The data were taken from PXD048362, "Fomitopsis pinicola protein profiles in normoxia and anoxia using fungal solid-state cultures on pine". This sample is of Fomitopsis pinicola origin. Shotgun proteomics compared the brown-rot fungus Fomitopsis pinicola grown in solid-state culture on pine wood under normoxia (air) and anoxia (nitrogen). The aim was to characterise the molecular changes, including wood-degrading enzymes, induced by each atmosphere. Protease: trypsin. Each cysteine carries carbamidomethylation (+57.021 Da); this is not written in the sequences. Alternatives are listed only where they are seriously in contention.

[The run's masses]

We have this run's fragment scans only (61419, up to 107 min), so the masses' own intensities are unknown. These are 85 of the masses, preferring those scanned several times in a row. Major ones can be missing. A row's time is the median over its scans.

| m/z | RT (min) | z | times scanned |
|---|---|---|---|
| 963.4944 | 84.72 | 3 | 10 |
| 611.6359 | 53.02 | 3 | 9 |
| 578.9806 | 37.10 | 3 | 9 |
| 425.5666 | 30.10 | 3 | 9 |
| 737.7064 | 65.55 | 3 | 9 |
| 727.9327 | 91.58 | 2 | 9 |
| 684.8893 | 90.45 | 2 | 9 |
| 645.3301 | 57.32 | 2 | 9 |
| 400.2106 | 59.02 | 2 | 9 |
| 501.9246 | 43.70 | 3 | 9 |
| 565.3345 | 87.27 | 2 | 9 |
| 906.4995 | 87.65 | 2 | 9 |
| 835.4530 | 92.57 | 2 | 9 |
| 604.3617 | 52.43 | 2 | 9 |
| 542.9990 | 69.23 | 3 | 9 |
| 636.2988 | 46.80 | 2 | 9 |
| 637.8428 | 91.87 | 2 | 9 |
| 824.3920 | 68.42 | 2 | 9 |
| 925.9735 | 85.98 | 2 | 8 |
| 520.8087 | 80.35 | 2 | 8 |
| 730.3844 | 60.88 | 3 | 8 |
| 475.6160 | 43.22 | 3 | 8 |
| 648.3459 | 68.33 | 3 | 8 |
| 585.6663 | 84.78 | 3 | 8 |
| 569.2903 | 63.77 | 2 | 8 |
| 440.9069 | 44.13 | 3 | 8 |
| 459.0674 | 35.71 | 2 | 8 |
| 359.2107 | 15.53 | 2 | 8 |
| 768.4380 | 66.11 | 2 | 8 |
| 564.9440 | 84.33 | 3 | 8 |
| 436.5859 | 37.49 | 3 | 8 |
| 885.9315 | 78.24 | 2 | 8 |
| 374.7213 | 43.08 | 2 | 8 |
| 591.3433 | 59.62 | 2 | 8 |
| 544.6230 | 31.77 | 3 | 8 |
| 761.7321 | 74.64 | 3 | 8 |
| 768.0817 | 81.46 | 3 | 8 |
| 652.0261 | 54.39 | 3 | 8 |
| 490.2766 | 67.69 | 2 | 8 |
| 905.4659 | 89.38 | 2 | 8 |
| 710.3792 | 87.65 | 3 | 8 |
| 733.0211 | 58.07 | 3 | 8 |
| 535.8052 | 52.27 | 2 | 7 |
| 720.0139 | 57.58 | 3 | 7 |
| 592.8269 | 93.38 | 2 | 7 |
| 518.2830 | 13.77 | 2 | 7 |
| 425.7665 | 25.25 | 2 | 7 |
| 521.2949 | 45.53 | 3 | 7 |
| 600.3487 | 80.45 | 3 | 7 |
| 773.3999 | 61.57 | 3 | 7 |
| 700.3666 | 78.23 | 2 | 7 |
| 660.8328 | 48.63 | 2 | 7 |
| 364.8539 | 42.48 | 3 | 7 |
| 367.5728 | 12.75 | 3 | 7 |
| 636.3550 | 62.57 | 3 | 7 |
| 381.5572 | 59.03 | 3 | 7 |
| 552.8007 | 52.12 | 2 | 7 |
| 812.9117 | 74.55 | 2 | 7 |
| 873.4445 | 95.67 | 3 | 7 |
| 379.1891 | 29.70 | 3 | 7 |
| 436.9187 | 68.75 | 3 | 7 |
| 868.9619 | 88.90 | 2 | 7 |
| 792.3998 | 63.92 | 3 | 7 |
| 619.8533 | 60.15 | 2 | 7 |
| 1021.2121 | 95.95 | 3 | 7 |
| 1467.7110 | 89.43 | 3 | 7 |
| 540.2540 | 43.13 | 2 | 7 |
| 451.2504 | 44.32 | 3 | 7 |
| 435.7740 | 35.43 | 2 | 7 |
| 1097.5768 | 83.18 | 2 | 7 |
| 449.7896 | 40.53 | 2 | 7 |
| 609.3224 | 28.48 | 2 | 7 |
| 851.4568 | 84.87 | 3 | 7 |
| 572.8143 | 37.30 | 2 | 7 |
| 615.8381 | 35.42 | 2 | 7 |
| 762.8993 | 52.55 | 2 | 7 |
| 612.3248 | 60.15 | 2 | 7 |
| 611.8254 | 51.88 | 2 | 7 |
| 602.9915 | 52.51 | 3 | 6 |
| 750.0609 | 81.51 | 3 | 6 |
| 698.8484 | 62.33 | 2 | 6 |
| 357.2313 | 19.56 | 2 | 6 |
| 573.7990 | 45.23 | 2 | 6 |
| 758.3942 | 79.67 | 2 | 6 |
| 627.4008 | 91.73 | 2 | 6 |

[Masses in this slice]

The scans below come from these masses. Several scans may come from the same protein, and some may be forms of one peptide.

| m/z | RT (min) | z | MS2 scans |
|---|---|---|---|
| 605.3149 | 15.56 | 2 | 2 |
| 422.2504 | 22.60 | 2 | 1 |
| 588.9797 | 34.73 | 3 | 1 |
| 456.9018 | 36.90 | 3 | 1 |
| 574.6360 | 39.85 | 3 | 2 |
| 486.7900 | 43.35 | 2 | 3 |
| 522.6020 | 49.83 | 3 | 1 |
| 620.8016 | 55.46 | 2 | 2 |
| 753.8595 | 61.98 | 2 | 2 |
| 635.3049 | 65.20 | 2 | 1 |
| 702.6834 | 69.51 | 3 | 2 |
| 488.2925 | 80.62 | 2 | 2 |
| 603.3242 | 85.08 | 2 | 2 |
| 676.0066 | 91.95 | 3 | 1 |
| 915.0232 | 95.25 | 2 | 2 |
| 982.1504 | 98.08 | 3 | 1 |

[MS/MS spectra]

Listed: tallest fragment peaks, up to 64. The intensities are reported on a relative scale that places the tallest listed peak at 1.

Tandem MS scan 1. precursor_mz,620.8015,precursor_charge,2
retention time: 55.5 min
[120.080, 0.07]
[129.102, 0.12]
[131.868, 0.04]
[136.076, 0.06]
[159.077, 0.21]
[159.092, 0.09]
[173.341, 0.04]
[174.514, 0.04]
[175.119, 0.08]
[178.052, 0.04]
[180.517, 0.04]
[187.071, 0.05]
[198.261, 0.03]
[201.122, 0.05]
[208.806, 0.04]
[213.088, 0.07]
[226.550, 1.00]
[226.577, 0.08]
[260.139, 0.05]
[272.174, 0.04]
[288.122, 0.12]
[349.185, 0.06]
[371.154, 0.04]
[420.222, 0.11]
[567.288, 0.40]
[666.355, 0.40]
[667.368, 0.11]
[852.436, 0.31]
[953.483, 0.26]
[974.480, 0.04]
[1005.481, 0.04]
Leading candidate: TGETWVFASSR (confidence 99%)
Interpreted peaks:
ion	m/z
F immonium	120.080
b2	159.077
W immonium	159.092
y1	175.119
internal-GE	187.071
b3	288.122
y3	349.185
b4-H2O	371.154
y4	420.222
y5	567.288
y6	666.355
y7	852.436
y8	953.483

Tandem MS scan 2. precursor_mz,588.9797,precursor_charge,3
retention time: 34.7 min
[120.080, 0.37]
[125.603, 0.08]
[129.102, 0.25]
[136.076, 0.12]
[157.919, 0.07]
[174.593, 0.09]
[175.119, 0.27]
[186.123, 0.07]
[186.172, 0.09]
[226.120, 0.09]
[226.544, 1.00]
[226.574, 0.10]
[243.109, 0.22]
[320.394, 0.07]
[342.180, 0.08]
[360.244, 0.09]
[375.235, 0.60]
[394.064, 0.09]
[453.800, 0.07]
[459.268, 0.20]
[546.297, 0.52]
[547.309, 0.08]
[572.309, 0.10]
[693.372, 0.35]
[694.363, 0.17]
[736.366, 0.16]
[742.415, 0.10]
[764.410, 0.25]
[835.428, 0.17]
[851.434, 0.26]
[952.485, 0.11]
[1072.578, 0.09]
Leading candidate: AKDKDAIATSAFSGLNR (confidence 99%)
Interpreted peaks:
ion	m/z
F immonium	120.080
y1	175.119
y4	459.268
y5	546.297
y6	693.372
b7	742.415
y7	764.410
y8	851.434
y9	952.485
b11	1072.578

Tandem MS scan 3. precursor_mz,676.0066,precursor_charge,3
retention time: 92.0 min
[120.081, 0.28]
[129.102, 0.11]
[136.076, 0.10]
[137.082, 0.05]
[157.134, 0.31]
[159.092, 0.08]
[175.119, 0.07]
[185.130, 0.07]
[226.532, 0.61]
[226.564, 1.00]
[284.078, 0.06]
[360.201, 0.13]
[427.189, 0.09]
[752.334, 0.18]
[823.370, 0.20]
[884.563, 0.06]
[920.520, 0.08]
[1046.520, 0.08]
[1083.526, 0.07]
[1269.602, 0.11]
Leading candidate: ALDETVKWFLANYDNAR (confidence 90%)
Interpreted peaks:
ion	m/z
F immonium	120.081
Y immonium	136.076
a2	157.134
W immonium	159.092
y1	175.119
b2	185.130
y3	360.201
y6	752.334
y7	823.370
y9	1083.526
y10	1269.602

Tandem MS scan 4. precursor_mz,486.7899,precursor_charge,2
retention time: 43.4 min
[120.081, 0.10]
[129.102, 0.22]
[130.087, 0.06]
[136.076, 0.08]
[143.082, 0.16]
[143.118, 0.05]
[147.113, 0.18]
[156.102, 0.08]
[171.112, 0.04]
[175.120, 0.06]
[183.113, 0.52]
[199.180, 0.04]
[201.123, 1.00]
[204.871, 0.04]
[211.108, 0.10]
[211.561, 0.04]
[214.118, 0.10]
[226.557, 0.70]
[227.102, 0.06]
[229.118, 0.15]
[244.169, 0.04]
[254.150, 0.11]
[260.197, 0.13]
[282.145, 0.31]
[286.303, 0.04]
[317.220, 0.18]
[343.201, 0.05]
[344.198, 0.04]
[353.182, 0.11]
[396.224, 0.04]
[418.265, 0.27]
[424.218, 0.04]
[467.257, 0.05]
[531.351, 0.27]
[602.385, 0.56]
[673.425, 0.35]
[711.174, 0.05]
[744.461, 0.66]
Leading candidate: EVAAALTGLK (confidence 99%)
Interpreted peaks:
ion	m/z
y1-H2O	129.102
y1-NH3	130.087
internal-AA	143.082
internal-VA-CO	143.118
y1	147.113
internal-VA	171.112
a2	201.123
b2-H2O	211.108
internal-AAA	214.118
b2	229.118
y2	260.197
b3-H2O	282.145
y3	317.220
b4-H2O	353.182
y4	418.265
b5-H2O	424.218
y5	531.351
y6	602.385
y7	673.425
y8	744.461

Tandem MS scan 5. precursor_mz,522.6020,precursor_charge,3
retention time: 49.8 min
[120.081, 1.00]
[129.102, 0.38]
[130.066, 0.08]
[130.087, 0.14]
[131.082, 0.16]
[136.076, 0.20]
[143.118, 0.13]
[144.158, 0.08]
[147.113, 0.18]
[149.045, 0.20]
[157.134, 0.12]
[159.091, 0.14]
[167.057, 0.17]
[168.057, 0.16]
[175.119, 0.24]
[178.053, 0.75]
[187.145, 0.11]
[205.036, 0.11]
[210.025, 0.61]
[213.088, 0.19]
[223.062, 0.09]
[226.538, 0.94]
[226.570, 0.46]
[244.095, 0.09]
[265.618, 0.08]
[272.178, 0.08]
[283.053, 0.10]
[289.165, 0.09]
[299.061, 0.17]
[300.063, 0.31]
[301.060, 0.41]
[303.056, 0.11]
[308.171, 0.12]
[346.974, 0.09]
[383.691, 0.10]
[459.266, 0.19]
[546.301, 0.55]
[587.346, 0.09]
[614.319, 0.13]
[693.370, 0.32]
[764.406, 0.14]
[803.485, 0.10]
Compared with scan 2, the neutral mass is about 199.13 Da lighter. Recurring here: scan 2's y1, y4, y5, y6 and y7.
Leading candidate: DKDAIATSAFSGLNR (confidence 99%)
Interpreted peaks:
ion	m/z
F immonium	120.081
y1	175.119
y2	289.165
y4	459.266
y5	546.301
b6	614.319
y6	693.370
y7	764.406

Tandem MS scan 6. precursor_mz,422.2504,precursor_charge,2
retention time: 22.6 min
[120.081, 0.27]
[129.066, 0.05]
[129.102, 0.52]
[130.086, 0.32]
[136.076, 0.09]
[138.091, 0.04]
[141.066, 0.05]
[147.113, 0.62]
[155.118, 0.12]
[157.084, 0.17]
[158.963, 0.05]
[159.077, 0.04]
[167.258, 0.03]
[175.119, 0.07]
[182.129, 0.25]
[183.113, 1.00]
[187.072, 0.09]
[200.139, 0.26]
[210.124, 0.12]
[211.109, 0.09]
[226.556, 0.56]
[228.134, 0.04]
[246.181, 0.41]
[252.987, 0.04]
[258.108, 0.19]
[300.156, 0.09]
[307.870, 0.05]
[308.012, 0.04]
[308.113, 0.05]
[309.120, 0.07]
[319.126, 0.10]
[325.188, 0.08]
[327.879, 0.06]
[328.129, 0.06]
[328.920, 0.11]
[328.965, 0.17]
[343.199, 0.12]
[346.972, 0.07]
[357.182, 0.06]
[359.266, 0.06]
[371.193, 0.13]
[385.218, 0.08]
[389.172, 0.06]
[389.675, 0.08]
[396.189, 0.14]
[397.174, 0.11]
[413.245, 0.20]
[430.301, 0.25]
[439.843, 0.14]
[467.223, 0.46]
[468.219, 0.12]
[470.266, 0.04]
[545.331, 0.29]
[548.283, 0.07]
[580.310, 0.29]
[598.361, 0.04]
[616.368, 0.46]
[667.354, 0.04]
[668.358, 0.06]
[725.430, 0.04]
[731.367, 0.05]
Leading candidate: QVADAIVK (confidence 99%)
Interpreted peaks:
ion	m/z
y1-H2O	129.102
y1-NH3	130.086
y1	147.113
internal-AD-CO	159.077
internal-AD	187.072
a2	200.139
b2-H2O	210.124
b2-NH3	211.109
b2	228.134
y2	246.181
internal-ADA	258.108
internal-DAI	300.156
y3	359.266
internal-ADAI	371.193
b4-H2O	396.189
b4-NH3	397.174
parent-H2O^2	413.245
y4	430.301
b5-H2O	467.223
y5	545.331
b6-H2O	580.310
y6-H2O	598.361
y6	616.368

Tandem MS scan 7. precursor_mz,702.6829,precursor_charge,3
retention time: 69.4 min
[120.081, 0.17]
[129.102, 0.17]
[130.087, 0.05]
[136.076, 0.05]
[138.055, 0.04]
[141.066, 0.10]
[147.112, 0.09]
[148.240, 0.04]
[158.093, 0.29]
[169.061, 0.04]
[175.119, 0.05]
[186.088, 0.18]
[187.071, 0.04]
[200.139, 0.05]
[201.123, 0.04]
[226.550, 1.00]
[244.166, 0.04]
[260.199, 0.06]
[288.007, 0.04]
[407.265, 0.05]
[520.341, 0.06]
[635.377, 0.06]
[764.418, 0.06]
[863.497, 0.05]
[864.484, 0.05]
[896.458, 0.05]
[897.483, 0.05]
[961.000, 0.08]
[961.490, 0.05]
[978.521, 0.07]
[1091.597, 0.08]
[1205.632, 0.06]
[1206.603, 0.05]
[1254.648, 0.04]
Leading candidate: NAESNADAKNIDVEDLFIK (confidence 99%)
Interpreted peaks:
ion	m/z
F immonium	120.081
y1-H2O	129.102
y1-NH3	130.087
y1	147.112
a2	158.093
b2-NH3	169.061
b2	186.088
internal-AD	187.071
internal-AK	200.139
y2	260.199
y3	407.265
y5	635.377
y6	764.418
y7	863.497
y16^2	896.458
y8-NH3	961.490
y8	978.521
y9	1091.597
y10	1205.632

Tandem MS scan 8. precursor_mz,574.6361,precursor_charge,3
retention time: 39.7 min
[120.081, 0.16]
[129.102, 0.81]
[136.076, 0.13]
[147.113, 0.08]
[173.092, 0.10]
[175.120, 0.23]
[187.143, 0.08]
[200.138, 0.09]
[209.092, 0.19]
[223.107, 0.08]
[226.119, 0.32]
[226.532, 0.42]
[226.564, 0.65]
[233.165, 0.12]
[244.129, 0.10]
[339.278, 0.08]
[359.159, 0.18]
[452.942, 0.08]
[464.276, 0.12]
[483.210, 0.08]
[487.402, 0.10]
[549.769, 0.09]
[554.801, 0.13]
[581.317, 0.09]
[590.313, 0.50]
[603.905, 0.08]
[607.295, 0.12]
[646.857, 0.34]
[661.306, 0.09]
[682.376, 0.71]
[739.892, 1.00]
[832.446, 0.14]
Leading candidate: DKDAIATSAFSGLNRR (confidence 90%)
Interpreted peaks:
ion	m/z
F immonium	120.081
internal-AT	173.092
y1	175.120
b2-H2O	226.119
b2	244.129
b3	359.159
y10^2	554.801
y11-H2O^2	581.317
y11^2	590.313
y12^2	646.857
y13^2	682.376
y14^2	739.892
y7-NH3	832.446

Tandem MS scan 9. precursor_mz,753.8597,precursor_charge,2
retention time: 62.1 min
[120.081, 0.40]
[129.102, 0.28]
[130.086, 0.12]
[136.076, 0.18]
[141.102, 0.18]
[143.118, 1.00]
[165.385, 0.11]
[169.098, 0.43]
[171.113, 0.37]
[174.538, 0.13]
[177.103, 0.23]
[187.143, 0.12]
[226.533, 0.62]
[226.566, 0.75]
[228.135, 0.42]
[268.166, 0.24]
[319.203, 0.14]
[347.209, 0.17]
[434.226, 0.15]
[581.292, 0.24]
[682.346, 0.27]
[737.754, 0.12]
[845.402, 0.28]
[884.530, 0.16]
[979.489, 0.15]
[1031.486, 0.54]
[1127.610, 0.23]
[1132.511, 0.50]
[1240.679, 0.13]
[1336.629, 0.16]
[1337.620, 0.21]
Leading candidate: AVGFTGEYTFDATK (confidence 99%)
Interpreted peaks:
ion	m/z
F immonium	120.081
y1-H2O	129.102
y1-NH3	130.086
Y immonium	136.076
a2	143.118
b2	171.113
b3	228.135
y3	319.203
y4	434.226
y5	581.292
y6	682.346
y7	845.402
y9	1031.486
y10	1132.511
y12	1336.629

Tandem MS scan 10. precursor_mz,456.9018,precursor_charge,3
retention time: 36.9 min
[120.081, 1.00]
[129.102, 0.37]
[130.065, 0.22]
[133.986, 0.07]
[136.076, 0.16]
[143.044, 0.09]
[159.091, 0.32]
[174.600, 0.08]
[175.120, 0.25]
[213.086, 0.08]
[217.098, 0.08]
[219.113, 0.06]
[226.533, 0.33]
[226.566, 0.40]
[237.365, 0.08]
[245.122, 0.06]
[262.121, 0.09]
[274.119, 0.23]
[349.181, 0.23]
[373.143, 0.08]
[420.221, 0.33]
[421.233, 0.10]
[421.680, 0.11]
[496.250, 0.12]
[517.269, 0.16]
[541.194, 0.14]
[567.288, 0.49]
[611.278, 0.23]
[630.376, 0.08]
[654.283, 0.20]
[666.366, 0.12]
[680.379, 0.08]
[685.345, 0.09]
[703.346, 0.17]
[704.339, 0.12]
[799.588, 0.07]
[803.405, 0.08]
Against scan 1, this peptide measures about 128.10 Da heavier. The peaks in common include scan 1's y1, y3, y4, y5 and y6.
Leading candidate: KTGETWVFASSR (confidence 99%)
Interpreted peaks:
ion	m/z
F immonium	120.081
W immonium	159.091
y1	175.120
internal-FA	219.113
y2-NH3	245.122
y3	349.181
y4	420.221
b5	517.269
y5	567.288
y6	666.366
b6	703.346

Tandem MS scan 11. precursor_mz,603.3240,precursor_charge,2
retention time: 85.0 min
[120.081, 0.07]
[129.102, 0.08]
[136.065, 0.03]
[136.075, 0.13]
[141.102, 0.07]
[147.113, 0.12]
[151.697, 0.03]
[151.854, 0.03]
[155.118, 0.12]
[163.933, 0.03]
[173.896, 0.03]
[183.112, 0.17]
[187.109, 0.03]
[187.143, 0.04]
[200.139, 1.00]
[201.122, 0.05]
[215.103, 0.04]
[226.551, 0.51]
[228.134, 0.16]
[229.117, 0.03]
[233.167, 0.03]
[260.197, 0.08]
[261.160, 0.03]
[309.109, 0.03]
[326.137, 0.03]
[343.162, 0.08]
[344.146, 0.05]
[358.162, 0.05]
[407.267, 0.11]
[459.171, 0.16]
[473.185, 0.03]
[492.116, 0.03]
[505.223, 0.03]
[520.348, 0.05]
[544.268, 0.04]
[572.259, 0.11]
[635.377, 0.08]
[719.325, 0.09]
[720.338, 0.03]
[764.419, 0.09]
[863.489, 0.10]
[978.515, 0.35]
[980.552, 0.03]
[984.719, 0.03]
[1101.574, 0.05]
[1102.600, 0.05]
Against scan 7, this peptide measures about 900.39 Da lighter. Shared peaks include that scan's y1, y2, y3, y5, y6, y7 and y8.
Leading candidate: NIDVEDLFIK (confidence 99%)
Interpreted peaks:
ion	m/z
F immonium	120.081
y1-H2O	129.102
y1	147.113
internal-DV-CO	187.109
a2	200.139
internal-ID-CO	201.122
internal-DV	215.103
b2	228.134
internal-ID	229.117
internal-LF-CO	233.167
y2	260.197
internal-LF	261.160
b3-NH3	326.137
b3	343.162
internal-DVE	344.146
internal-EDL	358.162
y3	407.267
internal-DVED	459.171
y4	520.348
y5	635.377
y6	764.419
y7	863.489
y8	978.515

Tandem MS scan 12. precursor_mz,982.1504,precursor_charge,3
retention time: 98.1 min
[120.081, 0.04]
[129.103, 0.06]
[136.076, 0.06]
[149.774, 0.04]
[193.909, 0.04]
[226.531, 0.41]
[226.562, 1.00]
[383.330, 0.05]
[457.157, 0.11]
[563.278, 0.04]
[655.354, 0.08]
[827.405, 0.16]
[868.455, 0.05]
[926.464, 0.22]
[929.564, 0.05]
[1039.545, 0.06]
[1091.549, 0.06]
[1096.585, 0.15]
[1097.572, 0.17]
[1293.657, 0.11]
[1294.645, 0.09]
Leading candidate: VGTDDYIRPIYPEDDVGIVGDYLGFR (confidence 60%)
Interpreted peaks:
ion	m/z
F immonium	120.081
a2	129.103
Y immonium	136.076
internal-PEDD	457.157
y5	655.354
y7	827.405
y8	926.464
y9	1039.545
y10	1096.585
b11	1293.657

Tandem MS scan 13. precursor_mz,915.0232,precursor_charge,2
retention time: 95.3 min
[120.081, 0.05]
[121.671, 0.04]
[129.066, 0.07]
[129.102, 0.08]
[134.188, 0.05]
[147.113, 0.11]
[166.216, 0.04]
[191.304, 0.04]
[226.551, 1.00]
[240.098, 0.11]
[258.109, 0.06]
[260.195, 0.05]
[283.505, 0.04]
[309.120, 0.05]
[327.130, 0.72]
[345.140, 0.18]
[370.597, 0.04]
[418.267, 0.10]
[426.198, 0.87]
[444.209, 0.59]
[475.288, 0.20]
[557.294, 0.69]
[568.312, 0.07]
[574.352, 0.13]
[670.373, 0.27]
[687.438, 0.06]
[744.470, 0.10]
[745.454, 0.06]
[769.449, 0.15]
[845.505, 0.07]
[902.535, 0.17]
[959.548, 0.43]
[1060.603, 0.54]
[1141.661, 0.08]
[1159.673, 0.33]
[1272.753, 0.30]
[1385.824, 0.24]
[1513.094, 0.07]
Leading candidate: (ac)-SQSVILVTGGTGLVGSAIK (confidence 99%)
Interpreted peaks:
ion	m/z
y1-H2O	129.102
y1	147.113
b2-H2O	240.098
b2	258.109
y2	260.195
b3-H2O	327.130
b3	345.140
y4	418.267
b4-H2O	426.198
b4	444.209
y5	475.288
b5	557.294
y6	574.352
b6	670.373
y7	687.438
y8	744.470
b7	769.449
y9	845.505
y10	902.535
y11	959.548
y12	1060.603
y13-H2O	1141.661
y13	1159.673
y14	1272.753
y15	1385.824

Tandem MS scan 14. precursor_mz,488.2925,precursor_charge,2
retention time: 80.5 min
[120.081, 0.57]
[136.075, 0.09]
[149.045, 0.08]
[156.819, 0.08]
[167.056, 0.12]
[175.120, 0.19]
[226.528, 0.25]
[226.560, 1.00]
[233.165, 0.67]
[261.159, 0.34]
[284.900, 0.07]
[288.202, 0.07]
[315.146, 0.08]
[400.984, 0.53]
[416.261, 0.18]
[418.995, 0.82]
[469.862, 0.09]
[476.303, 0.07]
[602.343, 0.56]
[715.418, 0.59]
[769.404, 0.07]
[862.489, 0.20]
Leading candidate: LFIWQLR (confidence 99%)
Interpreted peaks:
ion	m/z
F immonium	120.081
y1	175.120
a2	233.165
b2	261.159
y2	288.202
internal-WQ	315.146
y3	416.261
y4	602.343
y5	715.418
y6	862.489

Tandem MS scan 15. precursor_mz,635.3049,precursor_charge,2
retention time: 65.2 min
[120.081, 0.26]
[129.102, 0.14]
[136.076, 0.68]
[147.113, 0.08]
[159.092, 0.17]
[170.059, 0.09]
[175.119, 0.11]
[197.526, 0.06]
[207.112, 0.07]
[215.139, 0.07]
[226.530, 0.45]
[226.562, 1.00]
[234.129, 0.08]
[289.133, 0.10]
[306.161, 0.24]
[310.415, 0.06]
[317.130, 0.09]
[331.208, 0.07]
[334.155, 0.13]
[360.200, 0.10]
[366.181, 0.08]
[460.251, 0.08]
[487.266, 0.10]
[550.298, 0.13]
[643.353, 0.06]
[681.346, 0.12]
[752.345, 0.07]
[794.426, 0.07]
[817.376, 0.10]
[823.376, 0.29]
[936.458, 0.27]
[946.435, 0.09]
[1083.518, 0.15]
Relative to scan 3, this peptide measures about 756.40 Da lighter. Shared peaks include scan 3's y1, y3, y6, y7 and y9.
Leading candidate: WFLANYDNAR (confidence 99%)
Interpreted peaks:
ion	m/z
F immonium	120.081
Y immonium	136.076
W immonium	159.092
y1	175.119
a2	306.161
b2	334.155
y3	360.200
y6	752.345
y7	823.376
y8	936.458
y9	1083.518
Further peaks fit a co-eluting peptide: HLDLAMIYENQDEVGR (3+, m/z 634.97): y3 331.208, b3 366.181, y4 460.251, b5 550.298, b7 794.426, y7 817.376

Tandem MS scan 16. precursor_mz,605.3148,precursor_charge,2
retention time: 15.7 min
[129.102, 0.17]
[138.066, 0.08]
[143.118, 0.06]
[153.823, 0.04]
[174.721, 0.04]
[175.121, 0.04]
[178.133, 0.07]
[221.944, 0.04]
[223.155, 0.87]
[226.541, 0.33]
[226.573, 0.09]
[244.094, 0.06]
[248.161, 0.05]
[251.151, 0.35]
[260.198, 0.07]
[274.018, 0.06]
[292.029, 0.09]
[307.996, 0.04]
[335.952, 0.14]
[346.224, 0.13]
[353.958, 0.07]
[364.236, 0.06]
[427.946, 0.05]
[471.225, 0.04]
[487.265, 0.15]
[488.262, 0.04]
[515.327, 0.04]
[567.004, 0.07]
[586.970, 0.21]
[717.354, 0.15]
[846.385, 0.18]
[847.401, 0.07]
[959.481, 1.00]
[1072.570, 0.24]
Leading candidate: HIIETEPAGSR (confidence 99%)
Interpreted peaks:
ion	m/z
y1	175.121
a2	223.155
b2	251.151
b3-H2O	346.224
b3	364.236
y5	487.265
y7	717.354
y9	959.481
y10	1072.570

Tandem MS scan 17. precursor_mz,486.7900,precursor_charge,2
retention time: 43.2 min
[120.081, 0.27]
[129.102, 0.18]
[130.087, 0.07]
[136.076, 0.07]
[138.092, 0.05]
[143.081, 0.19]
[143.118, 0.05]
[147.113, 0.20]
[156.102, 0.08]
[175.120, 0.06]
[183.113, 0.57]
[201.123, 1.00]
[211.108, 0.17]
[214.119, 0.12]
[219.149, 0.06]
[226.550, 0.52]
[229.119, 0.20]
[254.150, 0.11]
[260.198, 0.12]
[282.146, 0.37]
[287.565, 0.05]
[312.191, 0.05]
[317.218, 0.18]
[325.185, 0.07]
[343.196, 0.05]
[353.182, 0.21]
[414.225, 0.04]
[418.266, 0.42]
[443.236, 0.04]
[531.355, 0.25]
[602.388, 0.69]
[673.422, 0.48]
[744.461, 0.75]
Same precursor as scan 4 and at about the same time. Recurring here: scan 4's y1, y2, y3, y4, y5, y6, y7 and y8.
Leading candidate: EVAAALTGLK (confidence 99%)
Interpreted peaks:
ion	m/z
y1-H2O	129.102
y1-NH3	130.087
internal-AA	143.081
y1	147.113
a2	201.123
b2-H2O	211.108
internal-AAA	214.119
b2	229.119
y2	260.198
b3-H2O	282.146
y3	317.218
internal-ALTG	343.196
b4-H2O	353.182
y4	418.266
y5	531.355
y6	602.388
y7	673.422
y8	744.461

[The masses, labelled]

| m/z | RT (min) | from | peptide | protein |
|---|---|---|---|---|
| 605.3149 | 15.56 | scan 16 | HIIETEPAGSR | GDP-L-fucose synthase (S8E779) |
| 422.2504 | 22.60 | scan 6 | QVADAIVK | GDP-L-fucose synthase (S8E779) |
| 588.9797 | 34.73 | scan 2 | AKDKDAIATSAFSGLNR | Ribosomal protein L22 (S8EQT1) |
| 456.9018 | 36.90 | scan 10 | KTGETWVFASSR | GDP-L-fucose synthase (S8E779) |
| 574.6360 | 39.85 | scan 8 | DKDAIATSAFSGLNRR | Ribosomal protein L22 (S8EQT1) |
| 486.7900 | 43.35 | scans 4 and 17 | EVAAALTGLK | Ribosomal protein L22 (S8EQT1) |
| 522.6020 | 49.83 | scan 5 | DKDAIATSAFSGLNR | Ribosomal protein L22 (S8EQT1) |
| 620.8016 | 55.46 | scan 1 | TGETWVFASSR | GDP-L-fucose synthase (S8E779) |
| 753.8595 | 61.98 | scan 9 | AVGFTGEYTFDATK | GDP-L-fucose synthase (S8E779) |
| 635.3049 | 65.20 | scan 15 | WFLANYDNAR | GDP-L-fucose synthase (S8E779) |
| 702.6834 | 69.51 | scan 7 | NAESNADAKNIDVEDLFIK | Ribosomal protein L22 (S8EQT1) |
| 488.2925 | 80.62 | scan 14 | LFIWQLR | GDP-L-fucose synthase (S8E779) |
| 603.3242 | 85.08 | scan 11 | NIDVEDLFIK | Ribosomal protein L22 (S8EQT1) |
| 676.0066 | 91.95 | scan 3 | ALDETVKWFLANYDNAR | GDP-L-fucose synthase (S8E779) |
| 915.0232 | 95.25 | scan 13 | (ac)-SQSVILVTGGTGLVGSAIK | GDP-L-fucose synthase (S8E779) |
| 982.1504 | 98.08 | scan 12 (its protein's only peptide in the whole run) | VGTDDYIRPIYPEDDVGIVGDYLGFR (uncertain) | mRNA-decapping enzyme C-terminal domain-containing protein (S8DRK5), if the peptide is right (rests on one peptide) |

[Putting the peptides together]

- Scans 1, 3, 6, 9, 10, 13, 14, 15 and 16: 9 peptides of GDP-L-fucose synthase (FOMPIDRAFT_1122425, S8E779, Fomitopsis schrenkii). These scans cover residues 2-31, 35-46, 228-234, 256-277 and 306-322 of its 332 residues.
- Scans 2, 4, 5, 7, 8, 11 and 17: 6 peptides of Ribosomal protein L22 (FOMPIDRAFT_1021581, S8EQT1, Fomitopsis schrenkii). These scans cover residues 33-42, 99-117 and 162-179 of its 191 residues.